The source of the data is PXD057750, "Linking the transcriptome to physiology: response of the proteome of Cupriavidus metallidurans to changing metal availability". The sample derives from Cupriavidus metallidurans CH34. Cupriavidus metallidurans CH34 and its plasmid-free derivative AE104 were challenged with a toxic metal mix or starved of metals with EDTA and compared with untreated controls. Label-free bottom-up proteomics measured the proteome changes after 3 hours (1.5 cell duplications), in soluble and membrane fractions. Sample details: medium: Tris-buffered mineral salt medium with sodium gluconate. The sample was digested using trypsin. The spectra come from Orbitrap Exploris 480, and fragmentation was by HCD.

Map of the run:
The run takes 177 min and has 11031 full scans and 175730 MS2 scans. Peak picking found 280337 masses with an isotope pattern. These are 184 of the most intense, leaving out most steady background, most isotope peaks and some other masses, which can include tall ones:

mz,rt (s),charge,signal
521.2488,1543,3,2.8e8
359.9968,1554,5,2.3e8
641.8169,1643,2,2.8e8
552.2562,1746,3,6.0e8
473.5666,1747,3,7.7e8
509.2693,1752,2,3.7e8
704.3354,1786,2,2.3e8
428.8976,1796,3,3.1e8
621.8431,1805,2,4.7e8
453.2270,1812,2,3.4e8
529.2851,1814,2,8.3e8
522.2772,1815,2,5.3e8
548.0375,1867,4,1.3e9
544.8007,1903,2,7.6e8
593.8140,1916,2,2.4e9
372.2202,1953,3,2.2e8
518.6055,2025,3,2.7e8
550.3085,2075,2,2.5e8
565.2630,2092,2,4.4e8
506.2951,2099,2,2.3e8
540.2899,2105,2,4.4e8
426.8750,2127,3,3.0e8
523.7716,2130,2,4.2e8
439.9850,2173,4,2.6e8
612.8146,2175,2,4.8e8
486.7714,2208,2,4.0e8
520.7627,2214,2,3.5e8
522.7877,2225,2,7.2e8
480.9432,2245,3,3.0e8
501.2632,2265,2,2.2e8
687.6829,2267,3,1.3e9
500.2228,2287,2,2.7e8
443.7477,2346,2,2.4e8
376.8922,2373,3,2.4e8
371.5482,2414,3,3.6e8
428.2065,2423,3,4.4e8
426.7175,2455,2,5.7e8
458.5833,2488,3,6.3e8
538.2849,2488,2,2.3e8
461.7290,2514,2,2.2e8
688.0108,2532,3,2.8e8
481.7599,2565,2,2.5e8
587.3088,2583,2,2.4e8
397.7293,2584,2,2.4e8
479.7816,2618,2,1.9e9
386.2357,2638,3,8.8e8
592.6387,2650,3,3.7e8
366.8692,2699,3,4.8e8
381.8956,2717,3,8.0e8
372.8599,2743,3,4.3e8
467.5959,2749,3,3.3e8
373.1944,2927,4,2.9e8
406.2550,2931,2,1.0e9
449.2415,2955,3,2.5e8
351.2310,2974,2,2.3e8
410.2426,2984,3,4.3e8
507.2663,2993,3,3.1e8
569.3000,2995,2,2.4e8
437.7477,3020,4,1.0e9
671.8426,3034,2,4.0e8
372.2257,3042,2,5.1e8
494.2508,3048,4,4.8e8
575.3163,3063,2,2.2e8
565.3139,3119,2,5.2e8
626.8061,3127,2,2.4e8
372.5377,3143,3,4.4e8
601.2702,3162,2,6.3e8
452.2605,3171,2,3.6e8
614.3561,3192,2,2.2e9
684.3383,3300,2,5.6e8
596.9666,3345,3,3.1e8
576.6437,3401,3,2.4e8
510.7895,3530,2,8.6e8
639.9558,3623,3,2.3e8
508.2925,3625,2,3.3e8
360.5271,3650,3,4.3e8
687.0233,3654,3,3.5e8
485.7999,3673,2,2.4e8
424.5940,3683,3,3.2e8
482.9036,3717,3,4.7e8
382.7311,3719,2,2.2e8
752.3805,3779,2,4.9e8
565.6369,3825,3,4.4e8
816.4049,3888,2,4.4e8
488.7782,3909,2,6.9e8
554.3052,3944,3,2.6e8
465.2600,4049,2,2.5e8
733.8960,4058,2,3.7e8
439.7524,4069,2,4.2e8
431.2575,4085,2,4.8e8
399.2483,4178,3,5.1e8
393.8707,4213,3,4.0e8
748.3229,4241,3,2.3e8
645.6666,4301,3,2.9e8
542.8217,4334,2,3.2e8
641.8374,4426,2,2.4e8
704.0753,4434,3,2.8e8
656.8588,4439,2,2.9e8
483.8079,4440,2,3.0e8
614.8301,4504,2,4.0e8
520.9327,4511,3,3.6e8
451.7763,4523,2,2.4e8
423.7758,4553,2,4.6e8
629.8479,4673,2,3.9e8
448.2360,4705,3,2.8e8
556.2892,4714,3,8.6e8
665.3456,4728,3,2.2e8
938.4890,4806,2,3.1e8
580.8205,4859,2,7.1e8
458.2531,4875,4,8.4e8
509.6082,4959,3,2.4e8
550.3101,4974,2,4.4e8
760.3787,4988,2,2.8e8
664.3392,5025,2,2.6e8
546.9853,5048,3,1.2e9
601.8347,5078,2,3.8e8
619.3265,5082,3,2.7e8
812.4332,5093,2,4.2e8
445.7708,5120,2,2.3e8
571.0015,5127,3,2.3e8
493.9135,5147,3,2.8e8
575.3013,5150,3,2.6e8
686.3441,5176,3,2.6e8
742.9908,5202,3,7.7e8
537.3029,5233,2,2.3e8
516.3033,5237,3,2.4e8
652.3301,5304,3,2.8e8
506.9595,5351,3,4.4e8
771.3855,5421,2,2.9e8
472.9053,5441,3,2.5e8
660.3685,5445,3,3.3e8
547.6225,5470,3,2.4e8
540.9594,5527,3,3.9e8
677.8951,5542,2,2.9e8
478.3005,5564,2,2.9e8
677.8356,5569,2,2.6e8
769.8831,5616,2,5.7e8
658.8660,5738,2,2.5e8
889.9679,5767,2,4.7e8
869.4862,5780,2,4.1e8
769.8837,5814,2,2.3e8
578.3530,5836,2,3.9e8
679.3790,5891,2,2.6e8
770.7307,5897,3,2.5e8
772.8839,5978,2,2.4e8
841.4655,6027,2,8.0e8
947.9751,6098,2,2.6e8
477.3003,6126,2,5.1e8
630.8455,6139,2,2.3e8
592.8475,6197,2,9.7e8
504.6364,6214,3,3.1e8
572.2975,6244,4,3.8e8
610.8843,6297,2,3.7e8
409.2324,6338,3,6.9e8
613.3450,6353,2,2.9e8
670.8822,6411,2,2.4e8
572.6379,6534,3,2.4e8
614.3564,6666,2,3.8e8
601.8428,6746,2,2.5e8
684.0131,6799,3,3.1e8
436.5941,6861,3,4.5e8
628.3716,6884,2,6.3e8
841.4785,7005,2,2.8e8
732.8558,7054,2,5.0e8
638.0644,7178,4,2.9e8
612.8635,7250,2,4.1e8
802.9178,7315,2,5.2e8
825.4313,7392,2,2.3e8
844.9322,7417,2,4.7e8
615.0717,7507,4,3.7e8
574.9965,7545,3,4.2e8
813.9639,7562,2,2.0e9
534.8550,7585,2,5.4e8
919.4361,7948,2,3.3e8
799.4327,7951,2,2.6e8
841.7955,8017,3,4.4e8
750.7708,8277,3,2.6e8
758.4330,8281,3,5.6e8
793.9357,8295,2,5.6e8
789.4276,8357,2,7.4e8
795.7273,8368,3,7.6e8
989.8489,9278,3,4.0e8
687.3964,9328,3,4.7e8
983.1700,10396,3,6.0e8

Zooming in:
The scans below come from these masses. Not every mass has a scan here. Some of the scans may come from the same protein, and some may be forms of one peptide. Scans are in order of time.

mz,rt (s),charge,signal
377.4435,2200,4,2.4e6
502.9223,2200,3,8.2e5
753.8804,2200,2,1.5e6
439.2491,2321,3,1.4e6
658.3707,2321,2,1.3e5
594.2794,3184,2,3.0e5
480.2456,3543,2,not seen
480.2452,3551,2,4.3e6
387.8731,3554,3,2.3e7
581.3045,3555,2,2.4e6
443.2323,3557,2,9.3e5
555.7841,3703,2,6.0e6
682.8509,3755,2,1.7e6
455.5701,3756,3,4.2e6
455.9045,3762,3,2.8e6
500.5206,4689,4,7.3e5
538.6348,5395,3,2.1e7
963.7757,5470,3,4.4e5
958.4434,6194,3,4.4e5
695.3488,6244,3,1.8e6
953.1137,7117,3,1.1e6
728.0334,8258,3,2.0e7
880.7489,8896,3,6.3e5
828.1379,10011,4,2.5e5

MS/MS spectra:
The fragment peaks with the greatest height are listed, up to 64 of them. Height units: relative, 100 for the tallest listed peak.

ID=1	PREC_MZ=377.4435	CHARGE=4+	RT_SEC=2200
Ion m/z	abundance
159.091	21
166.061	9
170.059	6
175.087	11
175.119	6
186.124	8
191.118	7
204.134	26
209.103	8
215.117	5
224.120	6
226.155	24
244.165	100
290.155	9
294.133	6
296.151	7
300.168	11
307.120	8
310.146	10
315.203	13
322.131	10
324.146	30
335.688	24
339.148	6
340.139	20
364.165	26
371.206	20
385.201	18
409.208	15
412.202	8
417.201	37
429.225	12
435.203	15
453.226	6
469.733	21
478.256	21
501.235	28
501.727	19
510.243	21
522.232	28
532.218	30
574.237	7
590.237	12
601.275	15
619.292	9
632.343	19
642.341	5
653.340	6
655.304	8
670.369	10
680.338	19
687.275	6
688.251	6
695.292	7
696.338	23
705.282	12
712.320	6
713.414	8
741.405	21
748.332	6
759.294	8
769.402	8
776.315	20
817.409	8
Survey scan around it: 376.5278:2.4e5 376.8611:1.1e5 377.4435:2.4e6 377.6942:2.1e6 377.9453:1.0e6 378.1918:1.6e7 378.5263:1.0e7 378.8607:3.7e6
Sequences that fit:
* KYHVAAAFPSAC[Carbamidomethyl]GK (confidence 99%)
Source protein: Phosphoenolpyruvate carboxykinase [GTP] (pckG, Q1LHC7)
Marked peaks: 186.124 (y2-H2O) | 204.134 (y2) | 215.117 (b3^2) | 300.168 (b5^2) | 310.146 (y6^2) | 335.688 (b6^2) | 364.165 (y3) | 371.206 (b7^2) | 412.202 (b3-NH3) | 429.225 (b3) | 435.203 (y4) | 522.232 (y5) | 601.275 (y6-H2O) | 619.292 (y6) | 653.340 (b6-NH3) | 670.369 (b6) | 713.414 (a7) | 741.405 (b7)

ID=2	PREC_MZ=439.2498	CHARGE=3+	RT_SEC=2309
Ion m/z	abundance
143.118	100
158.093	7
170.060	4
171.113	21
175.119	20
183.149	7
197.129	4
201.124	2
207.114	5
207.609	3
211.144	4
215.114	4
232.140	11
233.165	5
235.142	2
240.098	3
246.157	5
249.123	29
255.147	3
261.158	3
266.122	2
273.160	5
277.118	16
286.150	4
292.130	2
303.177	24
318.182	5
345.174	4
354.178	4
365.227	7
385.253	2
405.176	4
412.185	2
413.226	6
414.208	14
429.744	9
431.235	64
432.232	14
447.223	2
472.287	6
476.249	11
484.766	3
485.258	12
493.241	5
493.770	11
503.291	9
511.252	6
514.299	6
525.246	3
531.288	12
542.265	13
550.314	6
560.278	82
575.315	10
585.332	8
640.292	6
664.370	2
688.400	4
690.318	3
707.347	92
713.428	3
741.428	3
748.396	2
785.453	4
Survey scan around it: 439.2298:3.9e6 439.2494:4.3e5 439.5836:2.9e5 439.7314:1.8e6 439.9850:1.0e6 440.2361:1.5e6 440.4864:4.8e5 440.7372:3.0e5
Sequences that fit:
* RSSTVPLVTEAR (confidence 99%)
Source protein: Phosphoenolpyruvate carboxykinase [GTP] (pckG, Q1LHC7)
Marked peaks: 158.093 (y1-NH3) | 175.119 (y1) | 207.609 (b4-H2O^2) | 246.157 (y2) | 303.177 (a3) | 414.208 (b4-H2O) | 476.249 (y4) | 503.291 (a5) | 531.288 (b5) | 575.315 (y5) | 688.400 (y6) | 713.428 (a7) | 741.428 (b7) | 785.453 (y7)
Further peaks fit a co-eluting peptide: GLFEQAGR, 2+, precursor 439.23. Ions: 171.113 (b2) | 232.140 (y2) | 318.182 (b3) | 431.235 (y4) | 447.223 (b4) | 560.278 (y5) | 707.347 (y6)

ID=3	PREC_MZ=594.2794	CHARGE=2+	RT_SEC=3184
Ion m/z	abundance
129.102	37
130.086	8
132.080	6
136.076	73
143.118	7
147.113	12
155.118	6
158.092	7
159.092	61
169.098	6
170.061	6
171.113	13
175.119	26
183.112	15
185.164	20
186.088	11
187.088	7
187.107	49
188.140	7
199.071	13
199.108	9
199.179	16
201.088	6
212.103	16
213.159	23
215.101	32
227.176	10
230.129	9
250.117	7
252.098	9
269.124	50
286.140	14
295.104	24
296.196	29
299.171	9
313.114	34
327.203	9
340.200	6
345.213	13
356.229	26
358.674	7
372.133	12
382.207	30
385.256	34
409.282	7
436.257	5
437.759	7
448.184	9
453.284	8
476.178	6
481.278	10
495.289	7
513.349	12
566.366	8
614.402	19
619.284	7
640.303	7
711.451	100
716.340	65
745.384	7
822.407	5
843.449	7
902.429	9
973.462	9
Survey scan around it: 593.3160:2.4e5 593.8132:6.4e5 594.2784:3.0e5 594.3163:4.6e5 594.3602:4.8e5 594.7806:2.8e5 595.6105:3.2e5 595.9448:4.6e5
Sequences that fit:
* DVAWPC[Carbamidomethyl]NPTK (confidence 99%)
Source protein: Phosphoenolpyruvate carboxykinase [GTP] (pckG, Q1LHC7)
Marked peaks: 129.102 (y1-H2O) | 130.086 (y1-NH3) | 147.113 (y1) | 159.092 (immonium W) | 187.107 (a2) | 215.101 (b2) | 286.140 (b3) | 327.203 (y3-H2O) | 345.213 (y3) | 358.674 (y6^2) | 372.133 (int. PC[Carbamidomethyl]N) | 619.284 (y5) | 716.340 (y6) | 902.429 (y7) | 973.462 (y8)

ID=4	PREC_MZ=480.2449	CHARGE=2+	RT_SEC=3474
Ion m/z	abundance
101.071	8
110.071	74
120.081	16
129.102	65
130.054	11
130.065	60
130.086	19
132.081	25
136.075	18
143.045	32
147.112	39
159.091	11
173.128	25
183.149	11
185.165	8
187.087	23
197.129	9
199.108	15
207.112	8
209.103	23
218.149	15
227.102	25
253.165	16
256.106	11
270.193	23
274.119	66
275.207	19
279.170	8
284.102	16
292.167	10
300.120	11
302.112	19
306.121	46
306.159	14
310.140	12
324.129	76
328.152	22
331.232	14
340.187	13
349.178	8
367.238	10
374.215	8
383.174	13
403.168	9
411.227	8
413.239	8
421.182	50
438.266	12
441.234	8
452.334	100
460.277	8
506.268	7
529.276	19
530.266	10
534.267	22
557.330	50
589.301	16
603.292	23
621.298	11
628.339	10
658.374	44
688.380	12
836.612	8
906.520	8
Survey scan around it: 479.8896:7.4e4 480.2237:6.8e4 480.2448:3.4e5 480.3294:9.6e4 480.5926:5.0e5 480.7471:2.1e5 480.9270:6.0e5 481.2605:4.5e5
Sequences that fit:
* DWTPEIAK (confidence 99%)
Source protein: Phosphoenolpyruvate carboxykinase [GTP] (pckG, Q1LHC7)
Marked peaks: 129.102 (y1-H2O) | 130.086 (y1-NH3) | 147.112 (y1) | 159.091 (immonium W) | 218.149 (y2) | 274.119 (a2) | 279.170 (y5^2) | 284.102 (b2-H2O) | 302.112 (b2) | 310.140 (int. TPE-H2O) | 328.152 (int. TPE) | 331.232 (y3) | 340.187 (int. PEI) | 403.168 (b3) | 441.234 (int. TPEI) | 460.277 (y4) | 557.330 (y5) | 658.374 (y6)

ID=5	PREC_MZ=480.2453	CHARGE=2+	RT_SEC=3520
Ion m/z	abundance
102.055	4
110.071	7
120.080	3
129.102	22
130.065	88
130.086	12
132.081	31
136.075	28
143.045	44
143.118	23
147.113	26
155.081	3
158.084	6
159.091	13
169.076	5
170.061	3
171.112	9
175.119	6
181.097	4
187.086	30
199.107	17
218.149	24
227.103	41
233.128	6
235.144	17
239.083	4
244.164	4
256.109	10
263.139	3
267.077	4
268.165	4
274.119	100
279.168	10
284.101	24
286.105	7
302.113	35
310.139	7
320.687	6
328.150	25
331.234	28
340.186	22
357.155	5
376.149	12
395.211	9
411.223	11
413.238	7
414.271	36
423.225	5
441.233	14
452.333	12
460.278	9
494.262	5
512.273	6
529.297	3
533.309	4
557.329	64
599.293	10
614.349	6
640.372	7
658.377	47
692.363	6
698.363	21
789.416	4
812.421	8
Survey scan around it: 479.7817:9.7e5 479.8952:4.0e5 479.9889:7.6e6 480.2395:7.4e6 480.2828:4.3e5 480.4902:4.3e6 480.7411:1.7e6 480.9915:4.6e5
The same precursor as scan 4. Recurring here: that scan's b2, y1, y2, y3, y4, y5, y5^2 and y6.
Sequences that fit:
* DWTPEIAK (confidence 99%)
Source protein: Phosphoenolpyruvate carboxykinase [GTP] (pckG, Q1LHC7)
Marked peaks: 102.055 (immonium E) | 129.102 (y1-H2O) | 130.086 (y1-NH3) | 147.113 (y1) | 159.091 (immonium W) | 218.149 (y2) | 274.119 (a2) | 279.168 (y5^2) | 284.101 (b2-H2O) | 302.113 (b2) | 310.139 (int. TPE-H2O) | 320.687 (y6-H2O^2) | 328.150 (int. TPE) | 331.234 (y3) | 340.186 (int. PEI) | 411.223 (int. PEIA) | 441.233 (int. TPEI) | 460.278 (y4) | 557.329 (y5) | 640.372 (y6-H2O) | 658.377 (y6)

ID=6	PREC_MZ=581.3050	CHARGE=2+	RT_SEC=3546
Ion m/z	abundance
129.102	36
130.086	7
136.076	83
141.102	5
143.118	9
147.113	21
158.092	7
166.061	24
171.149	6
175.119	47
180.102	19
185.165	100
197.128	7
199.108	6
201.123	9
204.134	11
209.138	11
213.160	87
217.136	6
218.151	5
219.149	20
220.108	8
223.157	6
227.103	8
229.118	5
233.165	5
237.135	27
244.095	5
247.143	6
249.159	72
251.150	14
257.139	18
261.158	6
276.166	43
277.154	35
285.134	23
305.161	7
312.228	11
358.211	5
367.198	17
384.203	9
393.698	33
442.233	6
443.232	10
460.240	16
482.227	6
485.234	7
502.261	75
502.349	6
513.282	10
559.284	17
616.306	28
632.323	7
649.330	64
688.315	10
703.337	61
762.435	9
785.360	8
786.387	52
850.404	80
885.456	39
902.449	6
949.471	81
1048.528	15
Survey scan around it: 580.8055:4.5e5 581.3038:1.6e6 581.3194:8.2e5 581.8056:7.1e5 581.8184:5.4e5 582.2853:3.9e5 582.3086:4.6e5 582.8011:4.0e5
Sequences that fit:
* YIVHFPETR (confidence 99%)
Source protein: Phosphoenolpyruvate carboxykinase [GTP] (pckG, Q1LHC7)
Marked peaks: 136.076 (immonium Y) | 158.092 (y1-NH3) | 175.119 (y1) | 249.159 (a2) | 276.166 (y2) | 277.154 (b2) | 358.211 (b3-H2O) | 384.203 (int. VHF) | 393.698 (y6^2) | 443.232 (y7^2) | 485.234 (y4-NH3) | 502.261 (y4) | 513.282 (b4) | 649.330 (y5) | 786.387 (y6) | 885.456 (y7)
Further peaks fit a co-eluting peptide: IVVFSGPGTER, 2+, precursor 581.32. Ions: 213.160 (b2) | 312.228 (b3) | 559.284 (y5) | 616.306 (y6) | 703.337 (y7) | 850.404 (y8) | 949.471 (y9)

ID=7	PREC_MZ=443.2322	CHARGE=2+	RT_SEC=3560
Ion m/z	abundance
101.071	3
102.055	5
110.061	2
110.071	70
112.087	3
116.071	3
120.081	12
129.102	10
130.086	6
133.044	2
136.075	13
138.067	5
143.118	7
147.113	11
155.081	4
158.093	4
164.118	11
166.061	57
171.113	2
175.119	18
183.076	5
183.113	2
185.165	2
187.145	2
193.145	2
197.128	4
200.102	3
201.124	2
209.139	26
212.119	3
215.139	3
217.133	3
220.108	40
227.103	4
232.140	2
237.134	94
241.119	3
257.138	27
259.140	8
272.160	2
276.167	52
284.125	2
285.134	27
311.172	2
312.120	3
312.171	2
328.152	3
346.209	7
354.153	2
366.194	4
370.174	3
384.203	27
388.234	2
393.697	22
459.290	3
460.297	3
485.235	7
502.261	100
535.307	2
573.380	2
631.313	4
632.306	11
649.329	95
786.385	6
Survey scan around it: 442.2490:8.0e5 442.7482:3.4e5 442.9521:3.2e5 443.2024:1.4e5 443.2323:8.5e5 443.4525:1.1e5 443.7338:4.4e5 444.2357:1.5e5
Against scan 6, the neutral mass is about 276.15 Da lighter. Recurring here: that scan's y1, y2, y4, y5, y6 and y6^2. Shifted by that mass: scan 6's b4 to 237.134 (b2 here).
Sequences that fit:
* VHFPETR (confidence 98%)
Source protein: Phosphoenolpyruvate carboxykinase [GTP] (pckG, Q1LHC7)
Marked peaks: 102.055 (immonium E) | 110.071 (immonium H) | 112.087 (immonium R-NH3) | 120.081 (immonium F) | 158.093 (y1-NH3) | 175.119 (y1) | 209.139 (a2) | 227.103 (int. PE) | 237.134 (b2) | 257.138 (int. HF-CO) | 259.140 (y2-NH3) | 276.167 (y2) | 285.134 (int. HF) | 328.152 (int. PET) | 366.194 (b3-H2O) | 384.203 (b3) | 393.697 (y6^2) | 485.235 (y4-NH3) | 502.261 (y4) | 631.313 (y5-H2O) | 632.306 (y5-NH3) | 649.329 (y5) | 786.385 (y6)

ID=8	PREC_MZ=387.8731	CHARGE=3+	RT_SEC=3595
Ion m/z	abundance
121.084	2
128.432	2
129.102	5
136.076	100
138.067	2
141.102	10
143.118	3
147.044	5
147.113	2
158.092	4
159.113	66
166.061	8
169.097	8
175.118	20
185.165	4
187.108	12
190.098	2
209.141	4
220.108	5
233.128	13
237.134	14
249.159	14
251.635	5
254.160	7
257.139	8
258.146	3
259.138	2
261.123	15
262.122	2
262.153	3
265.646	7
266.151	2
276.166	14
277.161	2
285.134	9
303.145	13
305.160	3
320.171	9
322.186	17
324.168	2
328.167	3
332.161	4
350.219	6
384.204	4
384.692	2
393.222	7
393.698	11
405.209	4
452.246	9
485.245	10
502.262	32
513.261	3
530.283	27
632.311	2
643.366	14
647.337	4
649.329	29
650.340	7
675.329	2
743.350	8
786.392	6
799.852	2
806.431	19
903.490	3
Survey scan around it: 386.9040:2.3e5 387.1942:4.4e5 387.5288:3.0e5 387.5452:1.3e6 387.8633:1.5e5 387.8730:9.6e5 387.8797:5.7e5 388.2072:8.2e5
The same neutral mass as scan 6, at another charge. Recurring here: scan 6's y1, y2, y4, y5, y6 and y6^2.
Sequences that fit:
* YIVHFPETR (confidence 99%)
Source protein: Phosphoenolpyruvate carboxykinase [GTP] (pckG, Q1LHC7)
Marked peaks: 136.076 (immonium Y) | 158.092 (y1-NH3) | 175.118 (y1) | 249.159 (a2) | 251.635 (y4^2) | 259.138 (y2-NH3) | 276.166 (y2) | 350.219 (int. IVH) | 384.204 (int. VHF) | 384.692 (y6-H2O^2) | 393.698 (y6^2) | 405.209 (y3) | 502.262 (y4) | 649.329 (y5) | 786.392 (y6)

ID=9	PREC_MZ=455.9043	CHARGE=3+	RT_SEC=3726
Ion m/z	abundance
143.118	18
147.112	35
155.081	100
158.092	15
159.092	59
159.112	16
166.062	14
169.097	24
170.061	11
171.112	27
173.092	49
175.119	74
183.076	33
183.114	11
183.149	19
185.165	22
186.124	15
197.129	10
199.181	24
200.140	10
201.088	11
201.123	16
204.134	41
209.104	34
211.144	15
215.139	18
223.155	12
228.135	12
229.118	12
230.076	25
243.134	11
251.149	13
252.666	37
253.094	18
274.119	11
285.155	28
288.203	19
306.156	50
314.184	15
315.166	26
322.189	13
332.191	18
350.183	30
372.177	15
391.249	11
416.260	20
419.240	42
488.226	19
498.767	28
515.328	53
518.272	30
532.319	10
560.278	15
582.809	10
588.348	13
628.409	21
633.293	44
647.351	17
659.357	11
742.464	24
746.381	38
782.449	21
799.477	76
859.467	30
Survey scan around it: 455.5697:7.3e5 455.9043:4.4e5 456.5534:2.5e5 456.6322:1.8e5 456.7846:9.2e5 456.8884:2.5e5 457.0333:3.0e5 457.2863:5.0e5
Sequences that fit:
* EAPAHLIDWQGK picked at isotope +1 (confidence 99%)
Source protein: Phosphoenolpyruvate carboxykinase [GTP] (pckG, Q1LHC7)
Marked peaks: 147.112 (y1) | 159.092 (immonium W) | 173.092 (a2) | 183.076 (b2-H2O) | 186.124 (y2-H2O) | 201.088 (b2) | 204.134 (y2) | 306.156 (int. PAH) | 314.184 (y3-H2O) | 315.166 (y3-NH3) | 322.189 (int. AHL) | 332.191 (y3) | 419.240 (int. PAHL) | 488.226 (b5-H2O) | 498.767 (y8^2) | 518.272 (y4) | 532.319 (int. PAHLI) | 582.809 (y10^2) | 633.293 (y5) | 647.351 (int. PAHLID) | 746.381 (y6) | 859.467 (y7)

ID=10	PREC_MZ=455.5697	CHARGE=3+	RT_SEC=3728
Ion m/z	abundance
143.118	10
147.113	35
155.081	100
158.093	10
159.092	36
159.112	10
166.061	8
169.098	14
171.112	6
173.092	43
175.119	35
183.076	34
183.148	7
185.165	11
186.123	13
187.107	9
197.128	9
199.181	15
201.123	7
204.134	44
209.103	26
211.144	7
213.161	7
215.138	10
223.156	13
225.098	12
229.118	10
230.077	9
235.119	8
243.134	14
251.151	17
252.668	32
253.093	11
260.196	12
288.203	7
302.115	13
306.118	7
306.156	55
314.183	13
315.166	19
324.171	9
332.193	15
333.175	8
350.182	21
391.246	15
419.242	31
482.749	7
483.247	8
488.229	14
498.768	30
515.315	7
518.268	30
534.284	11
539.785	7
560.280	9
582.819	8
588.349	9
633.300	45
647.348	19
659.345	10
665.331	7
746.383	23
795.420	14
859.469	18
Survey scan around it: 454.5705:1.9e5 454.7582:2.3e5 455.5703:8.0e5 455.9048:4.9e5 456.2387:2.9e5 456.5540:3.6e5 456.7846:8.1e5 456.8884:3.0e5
Sequences that fit:
* EAPAHLIDWQGK (confidence 99%)
Source protein: Phosphoenolpyruvate carboxykinase [GTP] (pckG, Q1LHC7)
Marked peaks: 147.113 (y1) | 159.092 (immonium W) | 173.092 (a2) | 183.076 (b2-H2O) | 186.123 (y2-H2O) | 187.107 (y2-NH3) | 204.134 (y2) | 306.156 (int. PAH) | 314.183 (y3-H2O) | 315.166 (y3-NH3) | 332.193 (y3) | 419.242 (int. PAHL) | 488.229 (b5-H2O) | 498.768 (y8^2) | 518.268 (y4) | 534.284 (y9^2) | 633.300 (y5) | 647.348 (int. PAHLID) | 746.383 (y6) | 859.469 (y7)

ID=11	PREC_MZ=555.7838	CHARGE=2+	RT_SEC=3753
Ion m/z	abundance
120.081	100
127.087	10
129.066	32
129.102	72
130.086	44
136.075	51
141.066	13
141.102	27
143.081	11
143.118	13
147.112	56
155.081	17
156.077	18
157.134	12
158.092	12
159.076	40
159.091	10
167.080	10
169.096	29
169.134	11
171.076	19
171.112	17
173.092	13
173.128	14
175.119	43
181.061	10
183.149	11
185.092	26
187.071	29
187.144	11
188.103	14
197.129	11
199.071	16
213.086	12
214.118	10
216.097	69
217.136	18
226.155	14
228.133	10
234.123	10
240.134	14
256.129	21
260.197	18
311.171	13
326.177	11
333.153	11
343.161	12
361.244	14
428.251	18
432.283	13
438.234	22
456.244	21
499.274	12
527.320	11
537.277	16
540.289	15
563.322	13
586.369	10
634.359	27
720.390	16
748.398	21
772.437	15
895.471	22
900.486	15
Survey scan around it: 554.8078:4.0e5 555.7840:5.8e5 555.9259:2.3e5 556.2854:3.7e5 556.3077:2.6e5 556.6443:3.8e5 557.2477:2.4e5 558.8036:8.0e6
Sequences that fit:
* TNFNAMATLK (confidence 99%)
Source protein: Phosphoenolpyruvate carboxykinase [GTP] (pckG, Q1LHC7)
Marked peaks: 120.081 (immonium F) | 129.102 (y1-H2O) | 130.086 (y1-NH3) | 147.112 (y1) | 188.103 (a2) | 199.071 (b2-NH3) | 216.097 (b2) | 260.197 (y2) | 333.153 (int. FNA) | 361.244 (y3) | 432.283 (y4) | 563.322 (y5) | 634.359 (y6) | 748.398 (y7) | 895.471 (y8)

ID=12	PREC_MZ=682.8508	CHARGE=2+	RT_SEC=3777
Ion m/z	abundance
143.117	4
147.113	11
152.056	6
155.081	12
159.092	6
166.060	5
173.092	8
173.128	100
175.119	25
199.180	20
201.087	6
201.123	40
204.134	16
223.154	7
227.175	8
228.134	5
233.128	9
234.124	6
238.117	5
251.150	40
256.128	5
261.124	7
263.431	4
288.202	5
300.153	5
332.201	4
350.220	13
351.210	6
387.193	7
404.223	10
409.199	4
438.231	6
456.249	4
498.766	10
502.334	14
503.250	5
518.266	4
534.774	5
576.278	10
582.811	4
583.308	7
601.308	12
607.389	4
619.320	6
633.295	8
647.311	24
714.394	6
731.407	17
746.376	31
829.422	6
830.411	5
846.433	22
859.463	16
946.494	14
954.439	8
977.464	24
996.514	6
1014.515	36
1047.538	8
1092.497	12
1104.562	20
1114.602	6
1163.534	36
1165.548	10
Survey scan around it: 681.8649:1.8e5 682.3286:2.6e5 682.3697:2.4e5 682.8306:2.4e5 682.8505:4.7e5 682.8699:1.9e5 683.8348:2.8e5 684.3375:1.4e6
The same neutral mass as scan 10, in a different charge state. Shared peaks include scan 10's y1, y2, y4, y5, y6, y7 and y8^2.
Sequences that fit:
* EAPAHLIDWQGK (confidence 99%)
Source protein: Phosphoenolpyruvate carboxykinase [GTP] (pckG, Q1LHC7)
Marked peaks: 147.113 (y1) | 159.092 (immonium W) | 173.092 (a2) | 201.087 (b2) | 204.134 (y2) | 498.766 (y8^2) | 518.266 (y4) | 582.811 (y10^2) | 601.308 (b6-H2O) | 619.320 (b6) | 633.295 (y5) | 714.394 (b7-H2O) | 746.376 (y6) | 829.422 (b8-H2O) | 859.463 (y7) | 996.514 (y8)

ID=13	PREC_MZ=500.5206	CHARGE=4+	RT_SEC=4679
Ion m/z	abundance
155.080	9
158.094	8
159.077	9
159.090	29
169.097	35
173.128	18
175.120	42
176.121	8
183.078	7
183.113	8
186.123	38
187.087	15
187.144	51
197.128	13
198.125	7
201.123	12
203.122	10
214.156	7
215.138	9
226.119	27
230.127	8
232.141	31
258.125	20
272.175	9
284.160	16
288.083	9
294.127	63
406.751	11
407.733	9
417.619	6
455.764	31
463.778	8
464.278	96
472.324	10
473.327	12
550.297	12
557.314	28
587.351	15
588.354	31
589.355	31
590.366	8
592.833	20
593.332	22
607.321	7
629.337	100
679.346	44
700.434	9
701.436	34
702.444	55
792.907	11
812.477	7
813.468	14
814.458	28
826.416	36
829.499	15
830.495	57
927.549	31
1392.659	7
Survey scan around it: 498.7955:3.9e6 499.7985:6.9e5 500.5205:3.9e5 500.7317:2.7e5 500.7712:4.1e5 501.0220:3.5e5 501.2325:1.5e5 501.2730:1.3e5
Sequences that fit:
* VTTIGDDIAWIK[Carbamidomethyl]PGKDGR (confidence 90%)
Source protein: Phosphoenolpyruvate carboxykinase [GTP] (pckG, Q1LHC7)
Marked peaks: 158.094 (y1-NH3) | 159.090 (y4^3) | 173.128 (a2) | 175.120 (y1) | 176.121 (y1 13C) | 183.113 (b2-H2O) | 201.123 (b2) | 232.141 (y2) | 284.160 (b3-H2O) | 288.083 (int. GDD) | 407.733 (y7^2) | 455.764 (y8-NH3^2) | 464.278 (y8^2) | 557.314 (y9^2) | 592.833 (y10^2) | 593.332 (y10^2 13C) | 629.337 (y6) | 792.907 (y14^2) | 814.458 (y7) | 927.549 (y8)

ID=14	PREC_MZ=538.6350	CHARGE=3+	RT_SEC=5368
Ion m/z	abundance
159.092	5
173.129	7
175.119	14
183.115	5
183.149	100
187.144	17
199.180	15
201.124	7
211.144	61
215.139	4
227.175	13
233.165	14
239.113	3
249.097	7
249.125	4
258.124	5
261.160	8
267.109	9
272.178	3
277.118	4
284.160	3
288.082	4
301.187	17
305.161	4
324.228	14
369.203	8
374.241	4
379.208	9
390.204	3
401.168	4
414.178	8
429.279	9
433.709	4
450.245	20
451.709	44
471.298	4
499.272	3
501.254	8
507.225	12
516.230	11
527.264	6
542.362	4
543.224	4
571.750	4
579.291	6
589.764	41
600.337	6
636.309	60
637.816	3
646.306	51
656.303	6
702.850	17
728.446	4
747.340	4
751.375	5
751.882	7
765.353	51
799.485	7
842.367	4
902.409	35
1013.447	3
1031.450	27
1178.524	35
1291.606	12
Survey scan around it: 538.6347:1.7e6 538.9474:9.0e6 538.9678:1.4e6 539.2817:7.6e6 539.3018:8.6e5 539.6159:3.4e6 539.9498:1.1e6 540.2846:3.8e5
Sequences that fit:
* VTTIGDDIAWIKPGK (confidence 90%)
Source protein: Phosphoenolpyruvate carboxykinase [GTP] (pckG, Q1LHC7)
Marked peaks: 159.092 (immonium W) | 173.129 (a2) | 183.115 (b2-H2O) | 201.124 (b2) | 284.160 (b3-H2O) | 301.187 (y3) | 429.279 (y4) | 542.362 (y5) | 728.446 (y6) | 799.485 (y7)
Further peaks fit a co-eluting peptide: IPIIFEHEGEAGFR, 3+, precursor 538.95. Ions: 175.119 (y1) | 211.144 (b2) | 324.228 (b3) | 379.208 (y3) | 450.245 (y4) | 579.291 (y5) | 636.309 (y6) | 765.353 (y7) | 902.409 (y8) | 1031.450 (y9) | 1178.524 (y10) | 1291.606 (y11)

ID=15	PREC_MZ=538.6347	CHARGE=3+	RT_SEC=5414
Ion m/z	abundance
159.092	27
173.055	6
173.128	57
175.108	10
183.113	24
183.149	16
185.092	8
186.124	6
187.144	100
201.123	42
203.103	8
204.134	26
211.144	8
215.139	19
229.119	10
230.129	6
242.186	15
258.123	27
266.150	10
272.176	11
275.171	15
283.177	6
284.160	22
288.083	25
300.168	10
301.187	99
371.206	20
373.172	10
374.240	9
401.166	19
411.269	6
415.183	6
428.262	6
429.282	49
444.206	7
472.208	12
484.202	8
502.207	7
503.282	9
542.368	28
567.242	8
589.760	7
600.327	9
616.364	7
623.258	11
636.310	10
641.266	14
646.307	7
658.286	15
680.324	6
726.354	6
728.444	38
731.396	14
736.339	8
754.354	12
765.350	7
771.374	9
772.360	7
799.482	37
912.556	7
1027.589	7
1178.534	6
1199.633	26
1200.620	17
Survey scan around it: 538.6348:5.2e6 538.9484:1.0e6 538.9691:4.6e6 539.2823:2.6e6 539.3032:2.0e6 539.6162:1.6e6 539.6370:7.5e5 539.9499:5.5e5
The same precursor as scan 14. Recurring here: that scan's b2, y3, y4, y5, y6 and y7.
Sequences that fit:
* VTTIGDDIAWIKPGK (confidence 99%)
Source protein: Phosphoenolpyruvate carboxykinase [GTP] (pckG, Q1LHC7)
Marked peaks: 159.092 (immonium W) | 173.055 (int. GD) | 173.128 (a2) | 175.108 (int. TT-CO) | 183.113 (b2-H2O) | 185.092 (int. TT-H2O) | 186.124 (y2-H2O) | 187.144 (int. TI-CO) | 201.123 (b2) | 203.103 (int. TT) | 204.134 (y2) | 215.139 (int. TI) | 229.119 (int. DI) | 230.129 (int. AW-CO) | 242.186 (int. IK) | 258.123 (int. AW) | 272.176 (int. WI-CO) | 283.177 (y3-H2O) | 284.160 (b3-H2O) | 288.083 (int. GDD) | 300.168 (int. WI) | 301.187 (y3) | 371.206 (int. IAW) | 401.166 (int. IGDD) | 411.269 (y4-H2O) | 415.183 (int. DDIA) | 428.262 (int. WIK) | 429.282 (y4) | 542.368 (y5) | 600.327 (y11^2) | 728.444 (y6) | 799.482 (y7) | 912.556 (y8) | 1027.589 (y9) | 1199.633 (y11)

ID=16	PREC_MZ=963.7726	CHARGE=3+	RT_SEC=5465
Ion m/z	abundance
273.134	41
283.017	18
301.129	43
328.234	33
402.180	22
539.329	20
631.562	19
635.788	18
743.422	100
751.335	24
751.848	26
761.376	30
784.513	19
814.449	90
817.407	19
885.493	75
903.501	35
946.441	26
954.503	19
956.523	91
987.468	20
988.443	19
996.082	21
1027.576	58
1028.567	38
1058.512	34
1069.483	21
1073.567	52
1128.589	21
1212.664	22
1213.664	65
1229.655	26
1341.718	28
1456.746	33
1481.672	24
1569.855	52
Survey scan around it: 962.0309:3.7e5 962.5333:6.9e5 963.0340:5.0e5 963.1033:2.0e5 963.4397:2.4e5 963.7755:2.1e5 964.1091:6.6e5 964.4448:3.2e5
Sequences that fit:
* NWTEGVYM[Oxidation]AATM[Oxidation]GSETTAAAAGQQGVVR (confidence 90%)
Source protein: Phosphoenolpyruvate carboxykinase [GTP] (pckG, Q1LHC7)
Marked peaks: 273.134 (a2) | 301.129 (b2) | 402.180 (b3) | 743.422 (y7) | 814.449 (y8) | 885.493 (y9) | 956.523 (y10) | 1027.576 (y11) | 1229.655 (y13)

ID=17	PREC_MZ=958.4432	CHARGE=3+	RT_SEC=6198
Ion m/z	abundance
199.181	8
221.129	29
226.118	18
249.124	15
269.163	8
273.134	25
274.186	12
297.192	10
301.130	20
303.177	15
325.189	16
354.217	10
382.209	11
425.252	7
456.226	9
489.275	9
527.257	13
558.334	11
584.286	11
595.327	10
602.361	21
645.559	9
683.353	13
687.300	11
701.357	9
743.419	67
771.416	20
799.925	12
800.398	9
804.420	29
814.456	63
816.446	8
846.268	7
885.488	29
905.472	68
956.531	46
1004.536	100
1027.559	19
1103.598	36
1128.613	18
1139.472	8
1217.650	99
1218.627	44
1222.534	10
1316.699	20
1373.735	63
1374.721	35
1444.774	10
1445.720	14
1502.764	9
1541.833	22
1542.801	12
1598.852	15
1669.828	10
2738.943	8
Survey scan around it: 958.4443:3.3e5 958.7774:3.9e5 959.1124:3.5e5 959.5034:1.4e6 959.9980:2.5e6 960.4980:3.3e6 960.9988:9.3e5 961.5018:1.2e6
Relative to scan 16, this peptide measures about 15.99 Da lighter. Shared peaks include that scan's b2, y7, y8, y9, y10 and y11.
Sequences that fit:
* NWTEGVYM[Oxidation]AATMGSETTAAAAGQQGVVR (confidence 75%)
* NWTEGVYMAATM[Oxidation]GSETTAAAAGQQGVVR (confidence 10%)
The doubt is over which residue is modified.
Source protein: Phosphoenolpyruvate carboxykinase [GTP] (pckG, Q1LHC7)
Marked peaks (top candidate): 273.134 (a2) | 274.186 (y2) | 301.130 (b2) | 558.334 (y5) | 687.300 (b6) | 743.419 (y7) | 814.456 (y8) | 885.488 (y9) | 956.531 (y10) | 1027.559 (y11) | 1128.613 (y12) | 1139.472 (b10) | 1222.534 (b11-H2O) | 1445.720 (y15) | 1502.764 (y16)

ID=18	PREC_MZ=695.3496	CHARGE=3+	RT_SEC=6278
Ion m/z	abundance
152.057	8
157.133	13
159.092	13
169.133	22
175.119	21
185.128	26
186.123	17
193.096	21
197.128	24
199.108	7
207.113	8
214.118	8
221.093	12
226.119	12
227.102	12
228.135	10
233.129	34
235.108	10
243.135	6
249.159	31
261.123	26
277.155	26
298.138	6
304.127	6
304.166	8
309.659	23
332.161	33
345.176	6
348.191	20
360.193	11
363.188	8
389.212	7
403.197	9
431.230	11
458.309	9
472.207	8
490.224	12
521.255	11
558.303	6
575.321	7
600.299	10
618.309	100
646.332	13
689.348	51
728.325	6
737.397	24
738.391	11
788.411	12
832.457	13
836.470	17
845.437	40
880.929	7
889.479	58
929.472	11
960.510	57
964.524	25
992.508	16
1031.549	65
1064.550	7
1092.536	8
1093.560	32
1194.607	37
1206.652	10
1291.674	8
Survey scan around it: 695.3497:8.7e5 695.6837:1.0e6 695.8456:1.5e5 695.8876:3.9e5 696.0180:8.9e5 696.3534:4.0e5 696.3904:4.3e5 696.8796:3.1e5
Sequences that fit:
* LYAINPEAGYFGVAPGTSEK (confidence 99%)
Source protein: Phosphoenolpyruvate carboxykinase [GTP] (pckG, Q1LHC7)
Marked peaks: 226.119 (int. APG) | 228.135 (int. GVA) | 249.159 (a2) | 277.155 (b2) | 298.138 (int. PEA) | 304.166 (int. FGV) | 309.659 (y6^2) | 345.176 (y7^2) | 348.191 (b3) | 363.188 (y3) | 472.207 (int. PGTSE) | 521.255 (y5) | 575.321 (b5) | 600.299 (y6-H2O) | 618.309 (y6) | 689.348 (y7) | 788.411 (y8) | 845.437 (y9) | 929.472 (b9) | 992.508 (y10) | 1092.536 (b10)
Further peaks fit a co-eluting peptide: IAIEQVSSQLFR, 2+, precursor 695.89. Ions: 175.119 (y1) | 185.128 (b2) | 737.397 (y6) | 964.524 (y8) | 1093.560 (y9) | 1206.652 (y10)

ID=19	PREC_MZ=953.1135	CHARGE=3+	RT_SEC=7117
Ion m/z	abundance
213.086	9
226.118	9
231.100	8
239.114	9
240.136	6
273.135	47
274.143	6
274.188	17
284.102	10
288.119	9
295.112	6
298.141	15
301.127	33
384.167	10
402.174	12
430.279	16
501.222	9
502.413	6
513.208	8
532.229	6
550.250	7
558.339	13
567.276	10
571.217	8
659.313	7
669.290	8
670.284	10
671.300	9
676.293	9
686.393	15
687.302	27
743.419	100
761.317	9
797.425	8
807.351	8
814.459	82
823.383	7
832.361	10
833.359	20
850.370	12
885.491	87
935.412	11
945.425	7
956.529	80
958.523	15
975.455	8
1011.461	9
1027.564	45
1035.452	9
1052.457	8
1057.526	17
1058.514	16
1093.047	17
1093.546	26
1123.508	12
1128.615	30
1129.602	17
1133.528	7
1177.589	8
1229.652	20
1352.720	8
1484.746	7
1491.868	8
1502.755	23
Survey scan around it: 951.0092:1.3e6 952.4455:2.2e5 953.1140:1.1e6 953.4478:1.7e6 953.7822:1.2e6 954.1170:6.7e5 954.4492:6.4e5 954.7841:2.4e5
Relative to scan 16, the neutral mass is about 31.98 Da lighter. Shared peaks include that scan's b2, b3, y7, y8, y9, y10, y11 and y13.
Sequences that fit:
* NWTEGVYMAATMGSETTAAAAGQQGVVR (confidence 99%)
Source protein: Phosphoenolpyruvate carboxykinase [GTP] (pckG, Q1LHC7)
Marked peaks: 213.086 (int. TE-H2O) | 231.100 (int. TE) | 273.135 (a2) | 274.143 (int. TTA) | 274.188 (y2) | 284.102 (b2-NH3) | 288.119 (int. TEG) | 295.112 (int. YM) | 301.127 (b2) | 384.167 (b3-H2O) | 402.174 (b3) | 430.279 (y4) | 513.208 (b4-H2O) | 558.339 (y5) | 571.217 (b5-NH3) | 659.313 (a6) | 669.290 (b6-H2O) | 670.284 (b6-NH3) | 686.393 (y6) | 687.302 (b6) | 743.419 (y7) | 797.425 (y8-NH3) | 814.459 (y8) | 832.361 (b7-H2O) | 833.359 (b7-NH3) | 850.370 (b7) | 885.491 (y9) | 956.529 (y10) | 1027.564 (y11) | 1052.457 (b9) | 1123.508 (b10) | 1128.615 (y12) | 1229.652 (y13) | 1484.746 (y16-H2O) | 1502.755 (y16)

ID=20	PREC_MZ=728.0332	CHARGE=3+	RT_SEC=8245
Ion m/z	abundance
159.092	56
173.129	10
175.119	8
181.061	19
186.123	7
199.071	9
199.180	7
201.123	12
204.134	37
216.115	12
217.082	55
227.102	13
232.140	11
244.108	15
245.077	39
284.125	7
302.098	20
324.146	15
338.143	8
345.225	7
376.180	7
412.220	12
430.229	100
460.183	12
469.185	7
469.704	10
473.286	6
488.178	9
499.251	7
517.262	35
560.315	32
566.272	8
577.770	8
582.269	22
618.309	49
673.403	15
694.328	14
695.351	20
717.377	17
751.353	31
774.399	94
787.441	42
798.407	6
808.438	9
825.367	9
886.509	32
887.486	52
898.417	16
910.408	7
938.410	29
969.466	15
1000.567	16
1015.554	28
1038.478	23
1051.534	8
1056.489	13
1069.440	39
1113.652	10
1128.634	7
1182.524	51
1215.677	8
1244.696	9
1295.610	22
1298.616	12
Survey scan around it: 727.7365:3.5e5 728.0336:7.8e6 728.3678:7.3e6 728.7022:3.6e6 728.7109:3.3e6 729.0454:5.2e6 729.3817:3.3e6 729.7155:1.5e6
Sequences that fit:
* DEGWLAEHMLILGVTSPEGK (confidence 99%)
Source protein: Phosphoenolpyruvate carboxykinase [GTP] (pckG, Q1LHC7)
Marked peaks: 159.092 (immonium W) | 173.129 (int. VT-CO) | 186.123 (y2-H2O) | 201.123 (int. VT) | 204.134 (y2) | 216.115 (int. GW-CO) | 217.082 (a2) | 227.102 (int. PE) | 244.108 (int. GW) | 245.077 (b2) | 284.125 (int. PEG) | 302.098 (b3) | 338.143 (int. AEH) | 412.220 (y4-H2O) | 430.229 (y4) | 460.183 (a4) | 469.185 (int. AEHM) | 469.704 (b8^2) | 488.178 (b4) | 499.251 (y5-H2O) | 517.262 (y5) | 618.309 (y6) | 717.377 (y7) | 774.399 (y8) | 887.486 (y9) | 1000.567 (y10) | 1069.440 (b9) | 1113.652 (y11) | 1182.524 (b10) | 1244.696 (y12) | 1295.610 (b11)
Further peaks fit a co-eluting peptide: HWIEQGFASLEVNLSQLGR, 3+, precursor 728.71. Ions: 175.119 (y1) | 232.140 (y2) | 324.146 (b2) | 345.225 (y3) | 473.286 (y4) | 560.315 (y5) | 566.272 (b4) | 673.403 (y6) | 694.328 (b5) | 751.353 (b6) | 787.441 (y7) | 886.509 (y8) | 898.417 (b7) | 1015.554 (y9) | 1056.489 (b9) | 1128.634 (y10) | 1298.616 (b11)

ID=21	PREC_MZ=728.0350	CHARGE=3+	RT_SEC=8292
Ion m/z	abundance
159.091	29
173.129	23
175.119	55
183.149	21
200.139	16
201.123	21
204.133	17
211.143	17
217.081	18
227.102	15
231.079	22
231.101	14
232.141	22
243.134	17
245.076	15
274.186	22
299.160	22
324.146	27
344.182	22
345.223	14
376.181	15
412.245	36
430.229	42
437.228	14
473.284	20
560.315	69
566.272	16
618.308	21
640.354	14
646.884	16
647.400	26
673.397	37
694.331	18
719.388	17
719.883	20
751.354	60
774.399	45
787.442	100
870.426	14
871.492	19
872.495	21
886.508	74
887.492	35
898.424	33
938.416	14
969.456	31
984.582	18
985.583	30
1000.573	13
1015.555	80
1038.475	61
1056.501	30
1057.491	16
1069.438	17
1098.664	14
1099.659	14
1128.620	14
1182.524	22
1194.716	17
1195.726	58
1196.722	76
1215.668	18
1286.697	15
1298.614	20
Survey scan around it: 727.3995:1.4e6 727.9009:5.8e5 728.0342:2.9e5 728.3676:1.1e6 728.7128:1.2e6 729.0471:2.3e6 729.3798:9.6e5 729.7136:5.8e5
The same precursor as scan 20. Shared peaks include that scan's b9, b10, y2, y4, y6, y8, y9 and y10.
Sequences that fit:
* DEGWLAEHMLILGVTSPEGK (confidence 90%)
Source protein: Phosphoenolpyruvate carboxykinase [GTP] (pckG, Q1LHC7)
Marked peaks: 159.091 (immonium W) | 204.133 (y2) | 217.081 (a2) | 245.076 (b2) | 430.229 (y4) | 618.308 (y6) | 774.399 (y8) | 887.492 (y9) | 1000.573 (y10) | 1069.438 (b9) | 1182.524 (b10)
Further peaks fit a co-eluting peptide: HWIEQGFASLEVNLSQLGR, 3+, precursor 728.71. Ions: 175.119 (y1) | 232.141 (y2) | 324.146 (b2) | 345.223 (y3) | 437.228 (b3) | 473.284 (y4) | 560.315 (y5) | 566.272 (b4) | 673.397 (y6) | 694.331 (b5) | 751.354 (b6) | 787.442 (y7) | 886.508 (y8) | 898.424 (b7) | 969.456 (b8) | 1015.555 (y9) | 1215.668 (y11) | 1286.697 (y12) | 1298.614 (b11)

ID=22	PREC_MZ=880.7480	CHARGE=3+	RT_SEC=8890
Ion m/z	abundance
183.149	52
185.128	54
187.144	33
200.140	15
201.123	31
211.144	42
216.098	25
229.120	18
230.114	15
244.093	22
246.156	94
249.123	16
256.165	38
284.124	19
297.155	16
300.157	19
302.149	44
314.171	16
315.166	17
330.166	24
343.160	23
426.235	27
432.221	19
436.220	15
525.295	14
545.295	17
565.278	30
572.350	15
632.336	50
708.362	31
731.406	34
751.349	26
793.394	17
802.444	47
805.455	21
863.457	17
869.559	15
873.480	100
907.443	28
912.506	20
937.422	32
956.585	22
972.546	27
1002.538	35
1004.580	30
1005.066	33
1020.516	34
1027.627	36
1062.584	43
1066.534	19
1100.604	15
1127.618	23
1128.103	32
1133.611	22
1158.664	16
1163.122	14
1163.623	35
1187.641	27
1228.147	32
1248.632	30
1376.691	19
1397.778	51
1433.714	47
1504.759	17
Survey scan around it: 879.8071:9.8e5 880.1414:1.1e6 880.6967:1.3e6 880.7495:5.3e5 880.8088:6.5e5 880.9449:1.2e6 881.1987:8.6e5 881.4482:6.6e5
Sequences that fit:
* ENVIFTNVALTDDGDVWWEGMTK (confidence 60%)
Source protein: Phosphoenolpyruvate carboxykinase [GTP] (pckG, Q1LHC7), if the peptide is right
Marked peaks: 216.098 (a2) | 244.093 (b2) | 315.166 (a3) | 343.160 (b3) | 436.220 (y4) | 751.349 (y6) | 937.422 (y7)

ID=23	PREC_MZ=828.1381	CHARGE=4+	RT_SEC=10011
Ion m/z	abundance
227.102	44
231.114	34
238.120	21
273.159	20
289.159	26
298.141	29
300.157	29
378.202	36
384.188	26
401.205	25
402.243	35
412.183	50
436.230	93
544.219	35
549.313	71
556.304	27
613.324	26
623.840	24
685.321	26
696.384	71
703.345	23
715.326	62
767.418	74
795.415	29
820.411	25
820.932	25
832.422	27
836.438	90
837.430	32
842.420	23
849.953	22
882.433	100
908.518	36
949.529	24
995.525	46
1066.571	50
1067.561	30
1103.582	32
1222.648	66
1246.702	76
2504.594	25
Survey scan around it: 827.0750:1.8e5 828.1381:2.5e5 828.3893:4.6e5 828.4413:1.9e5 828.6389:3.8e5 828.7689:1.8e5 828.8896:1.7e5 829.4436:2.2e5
Sequences that fit:
* FTAPASQC[Carbamidomethyl]PSIDDNWDNPAGVAIDAFIFGGR (confidence 90%)
Source protein: Phosphoenolpyruvate carboxykinase [GTP] (pckG, Q1LHC7)
Marked peaks: 231.114 (b2-H2O) | 289.159 (y3) | 300.157 (int. AID) | 384.188 (int. PASQ) | 436.230 (y4) | 544.219 (int. PASQC[Carbamidomethyl]) | 549.313 (y5) | 685.321 (b7-H2O) | 696.384 (y6) | 703.345 (b7) | 767.418 (y7) | 882.433 (y8) | 995.525 (y9) | 1066.571 (y10) | 1222.648 (y12)

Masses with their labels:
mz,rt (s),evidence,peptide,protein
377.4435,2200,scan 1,KYHVAAAFPSAC[Carbamidomethyl]GK,pckG
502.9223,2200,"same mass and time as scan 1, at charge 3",KYHVAAAFPSAC[Carbamidomethyl]GK,pckG
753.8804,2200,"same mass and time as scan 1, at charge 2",KYHVAAAFPSAC[Carbamidomethyl]GK,pckG
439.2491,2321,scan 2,RSSTVPLVTEAR,pckG
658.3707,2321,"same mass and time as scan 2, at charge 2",RSSTVPLVTEAR,pckG
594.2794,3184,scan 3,DVAWPC[Carbamidomethyl]NPTK,pckG
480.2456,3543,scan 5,DWTPEIAK,pckG
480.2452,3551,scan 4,DWTPEIAK,pckG
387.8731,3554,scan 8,YIVHFPETR,pckG
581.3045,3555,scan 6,YIVHFPETR,pckG
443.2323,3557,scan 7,VHFPETR,pckG
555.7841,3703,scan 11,TNFNAMATLK,pckG
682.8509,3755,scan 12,EAPAHLIDWQGK,pckG
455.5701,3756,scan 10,EAPAHLIDWQGK,pckG
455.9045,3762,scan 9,EAPAHLIDWQGK picked at isotope +1,pckG
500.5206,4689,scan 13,VTTIGDDIAWIK[Carbamidomethyl]PGKDGR,pckG
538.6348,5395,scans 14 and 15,VTTIGDDIAWIKPGK,pckG
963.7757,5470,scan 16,NWTEGVYM[Oxidation]AATM[Oxidation]GSETTAAAAGQQGVVR,pckG
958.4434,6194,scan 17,NWTEGVYM[Oxidation]AATMGSETTAAAAGQQGVVR (site uncertain),pckG
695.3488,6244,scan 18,LYAINPEAGYFGVAPGTSEK,pckG
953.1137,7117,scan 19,NWTEGVYMAATMGSETTAAAAGQQGVVR,pckG
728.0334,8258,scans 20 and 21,DEGWLAEHMLILGVTSPEGK,pckG
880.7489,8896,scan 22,ENVIFTNVALTDDGDVWWEGMTK (uncertain),"pckG, if the peptide is right"
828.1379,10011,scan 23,FTAPASQC[Carbamidomethyl]PSIDDNWDNPAGVAIDAFIFGGR,pckG

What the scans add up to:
- Scans 1, 2, 3, 4, 5, 6, 7, 8, 9, 10, 11, 12, 13, 14, 15, 16, 17, 18, 19, 20, 21 and 23: 14 peptides of Phosphoenolpyruvate carboxykinase [GTP] (pckG, Q1LHC7). These scans cover residues 197-215, 246-279, 296-343, 367-386 and 399-469 of its 618 residues. Scan 22 may belong here too.